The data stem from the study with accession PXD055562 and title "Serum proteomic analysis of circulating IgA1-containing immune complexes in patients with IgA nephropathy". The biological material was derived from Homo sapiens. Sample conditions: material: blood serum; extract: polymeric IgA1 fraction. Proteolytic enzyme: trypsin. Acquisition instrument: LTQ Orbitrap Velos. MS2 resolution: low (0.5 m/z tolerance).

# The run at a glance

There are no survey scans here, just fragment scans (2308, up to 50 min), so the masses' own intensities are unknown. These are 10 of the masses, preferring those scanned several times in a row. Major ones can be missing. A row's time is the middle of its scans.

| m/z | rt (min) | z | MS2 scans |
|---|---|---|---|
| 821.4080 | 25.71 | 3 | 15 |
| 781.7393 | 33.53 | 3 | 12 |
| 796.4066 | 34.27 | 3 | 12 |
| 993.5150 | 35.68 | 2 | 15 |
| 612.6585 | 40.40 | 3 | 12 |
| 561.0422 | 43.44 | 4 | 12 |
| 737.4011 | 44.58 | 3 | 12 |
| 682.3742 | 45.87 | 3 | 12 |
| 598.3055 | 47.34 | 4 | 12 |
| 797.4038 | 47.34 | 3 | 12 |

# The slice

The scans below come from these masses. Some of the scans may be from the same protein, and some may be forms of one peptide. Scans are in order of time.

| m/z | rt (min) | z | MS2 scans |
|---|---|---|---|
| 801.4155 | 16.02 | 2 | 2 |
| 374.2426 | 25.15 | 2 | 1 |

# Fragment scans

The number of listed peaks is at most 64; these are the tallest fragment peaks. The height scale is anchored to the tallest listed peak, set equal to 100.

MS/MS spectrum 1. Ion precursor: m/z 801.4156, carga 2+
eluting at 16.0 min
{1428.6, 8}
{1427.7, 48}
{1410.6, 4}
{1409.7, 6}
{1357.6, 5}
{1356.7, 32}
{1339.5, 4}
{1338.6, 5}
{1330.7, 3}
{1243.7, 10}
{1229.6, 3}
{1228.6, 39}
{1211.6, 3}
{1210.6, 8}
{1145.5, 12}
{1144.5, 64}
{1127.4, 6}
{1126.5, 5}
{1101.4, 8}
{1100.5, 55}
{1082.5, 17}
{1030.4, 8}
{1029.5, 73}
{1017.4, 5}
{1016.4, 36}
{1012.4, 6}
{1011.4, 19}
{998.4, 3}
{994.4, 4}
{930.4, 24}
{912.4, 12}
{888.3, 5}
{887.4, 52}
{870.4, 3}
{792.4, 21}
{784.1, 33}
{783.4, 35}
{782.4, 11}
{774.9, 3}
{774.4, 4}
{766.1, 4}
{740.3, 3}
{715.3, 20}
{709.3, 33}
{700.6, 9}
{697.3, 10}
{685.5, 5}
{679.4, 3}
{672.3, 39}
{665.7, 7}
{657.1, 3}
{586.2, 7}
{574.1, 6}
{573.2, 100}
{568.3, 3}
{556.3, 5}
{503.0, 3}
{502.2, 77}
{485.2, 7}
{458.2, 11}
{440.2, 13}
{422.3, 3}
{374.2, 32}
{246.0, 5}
Interpreted peaks: 246.0 = y2+, 672.3 = y6+, 1029.5 = y9+, 573.2 = b5+, 930.4 = b8+, 1017.4 = b9+, 1356.7 = b12+, 1427.7 = b13+, 440.2 = y4-NH3+, 568.3 = y5-NH3+, 1011.4 = y9-H2O+, 556.3 = b5-NH3+, 783.4 = b7-H2O+, 912.4 = b8-H2O+, 1127.4 = b10-H2O+, 1338.6 = b12-H2O+, 1409.7 = b13-H2O+, 458.2 = a4+, 792.4 = p-H2O++, 574.1 = b5+ 13C, 1030.4 = y9+ 13C, 1357.6 = b12+ 13C, 1428.6 = b13+ 13C
ID: IDEKSLDESKNPAR - medium
Protein: Proton channel OTOP1 (OTOP1, Q7RTM1), if the peptide is right

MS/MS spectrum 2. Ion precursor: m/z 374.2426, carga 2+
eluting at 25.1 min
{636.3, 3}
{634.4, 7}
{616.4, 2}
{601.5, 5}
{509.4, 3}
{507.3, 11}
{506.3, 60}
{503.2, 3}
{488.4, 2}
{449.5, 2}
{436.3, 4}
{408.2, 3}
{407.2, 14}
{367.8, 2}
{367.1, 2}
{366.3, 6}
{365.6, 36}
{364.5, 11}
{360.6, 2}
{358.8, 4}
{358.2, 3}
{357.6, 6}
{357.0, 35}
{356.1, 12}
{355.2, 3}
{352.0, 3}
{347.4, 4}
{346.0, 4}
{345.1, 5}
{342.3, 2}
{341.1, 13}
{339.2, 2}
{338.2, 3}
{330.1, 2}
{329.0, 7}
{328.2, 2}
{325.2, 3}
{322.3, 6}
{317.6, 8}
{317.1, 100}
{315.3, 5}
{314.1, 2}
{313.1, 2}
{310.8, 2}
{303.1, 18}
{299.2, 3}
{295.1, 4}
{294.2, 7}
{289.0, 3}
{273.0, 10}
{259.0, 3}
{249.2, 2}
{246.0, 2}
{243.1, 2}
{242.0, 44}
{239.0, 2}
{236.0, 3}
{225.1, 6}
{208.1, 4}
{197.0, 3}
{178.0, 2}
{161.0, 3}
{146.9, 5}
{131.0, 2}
Interpreted peaks: 146.9 = y1+, 506.3 = y5+, 634.4 = y6+, 317.6 = y6++, 242.0 = b2+, 225.1 = b2-NH3+, 365.6 = p-H2O++, 507.3 = y5+ 13C
ID: LKSGKSK - very low / KLSGKSK - very low

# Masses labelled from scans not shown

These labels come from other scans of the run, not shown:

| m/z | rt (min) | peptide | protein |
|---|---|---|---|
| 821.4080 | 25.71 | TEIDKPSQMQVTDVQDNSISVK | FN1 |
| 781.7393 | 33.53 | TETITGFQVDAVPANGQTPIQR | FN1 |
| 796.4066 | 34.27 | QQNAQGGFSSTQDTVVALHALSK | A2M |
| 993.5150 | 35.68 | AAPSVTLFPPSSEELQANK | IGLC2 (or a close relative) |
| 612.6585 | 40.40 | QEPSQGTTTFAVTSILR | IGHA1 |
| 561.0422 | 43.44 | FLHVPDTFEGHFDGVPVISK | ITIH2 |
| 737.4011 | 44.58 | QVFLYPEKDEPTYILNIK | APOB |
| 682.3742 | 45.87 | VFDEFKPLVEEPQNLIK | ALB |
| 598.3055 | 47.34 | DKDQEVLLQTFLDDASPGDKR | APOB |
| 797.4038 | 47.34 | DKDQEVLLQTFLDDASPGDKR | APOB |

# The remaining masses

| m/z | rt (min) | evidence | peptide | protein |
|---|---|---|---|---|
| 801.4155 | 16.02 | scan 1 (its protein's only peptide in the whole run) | IDEKSLDESKNPAR (uncertain) | OTOP1, if the peptide is right (rests on one peptide) |
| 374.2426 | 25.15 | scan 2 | LKSGKSK (only a guess) | - |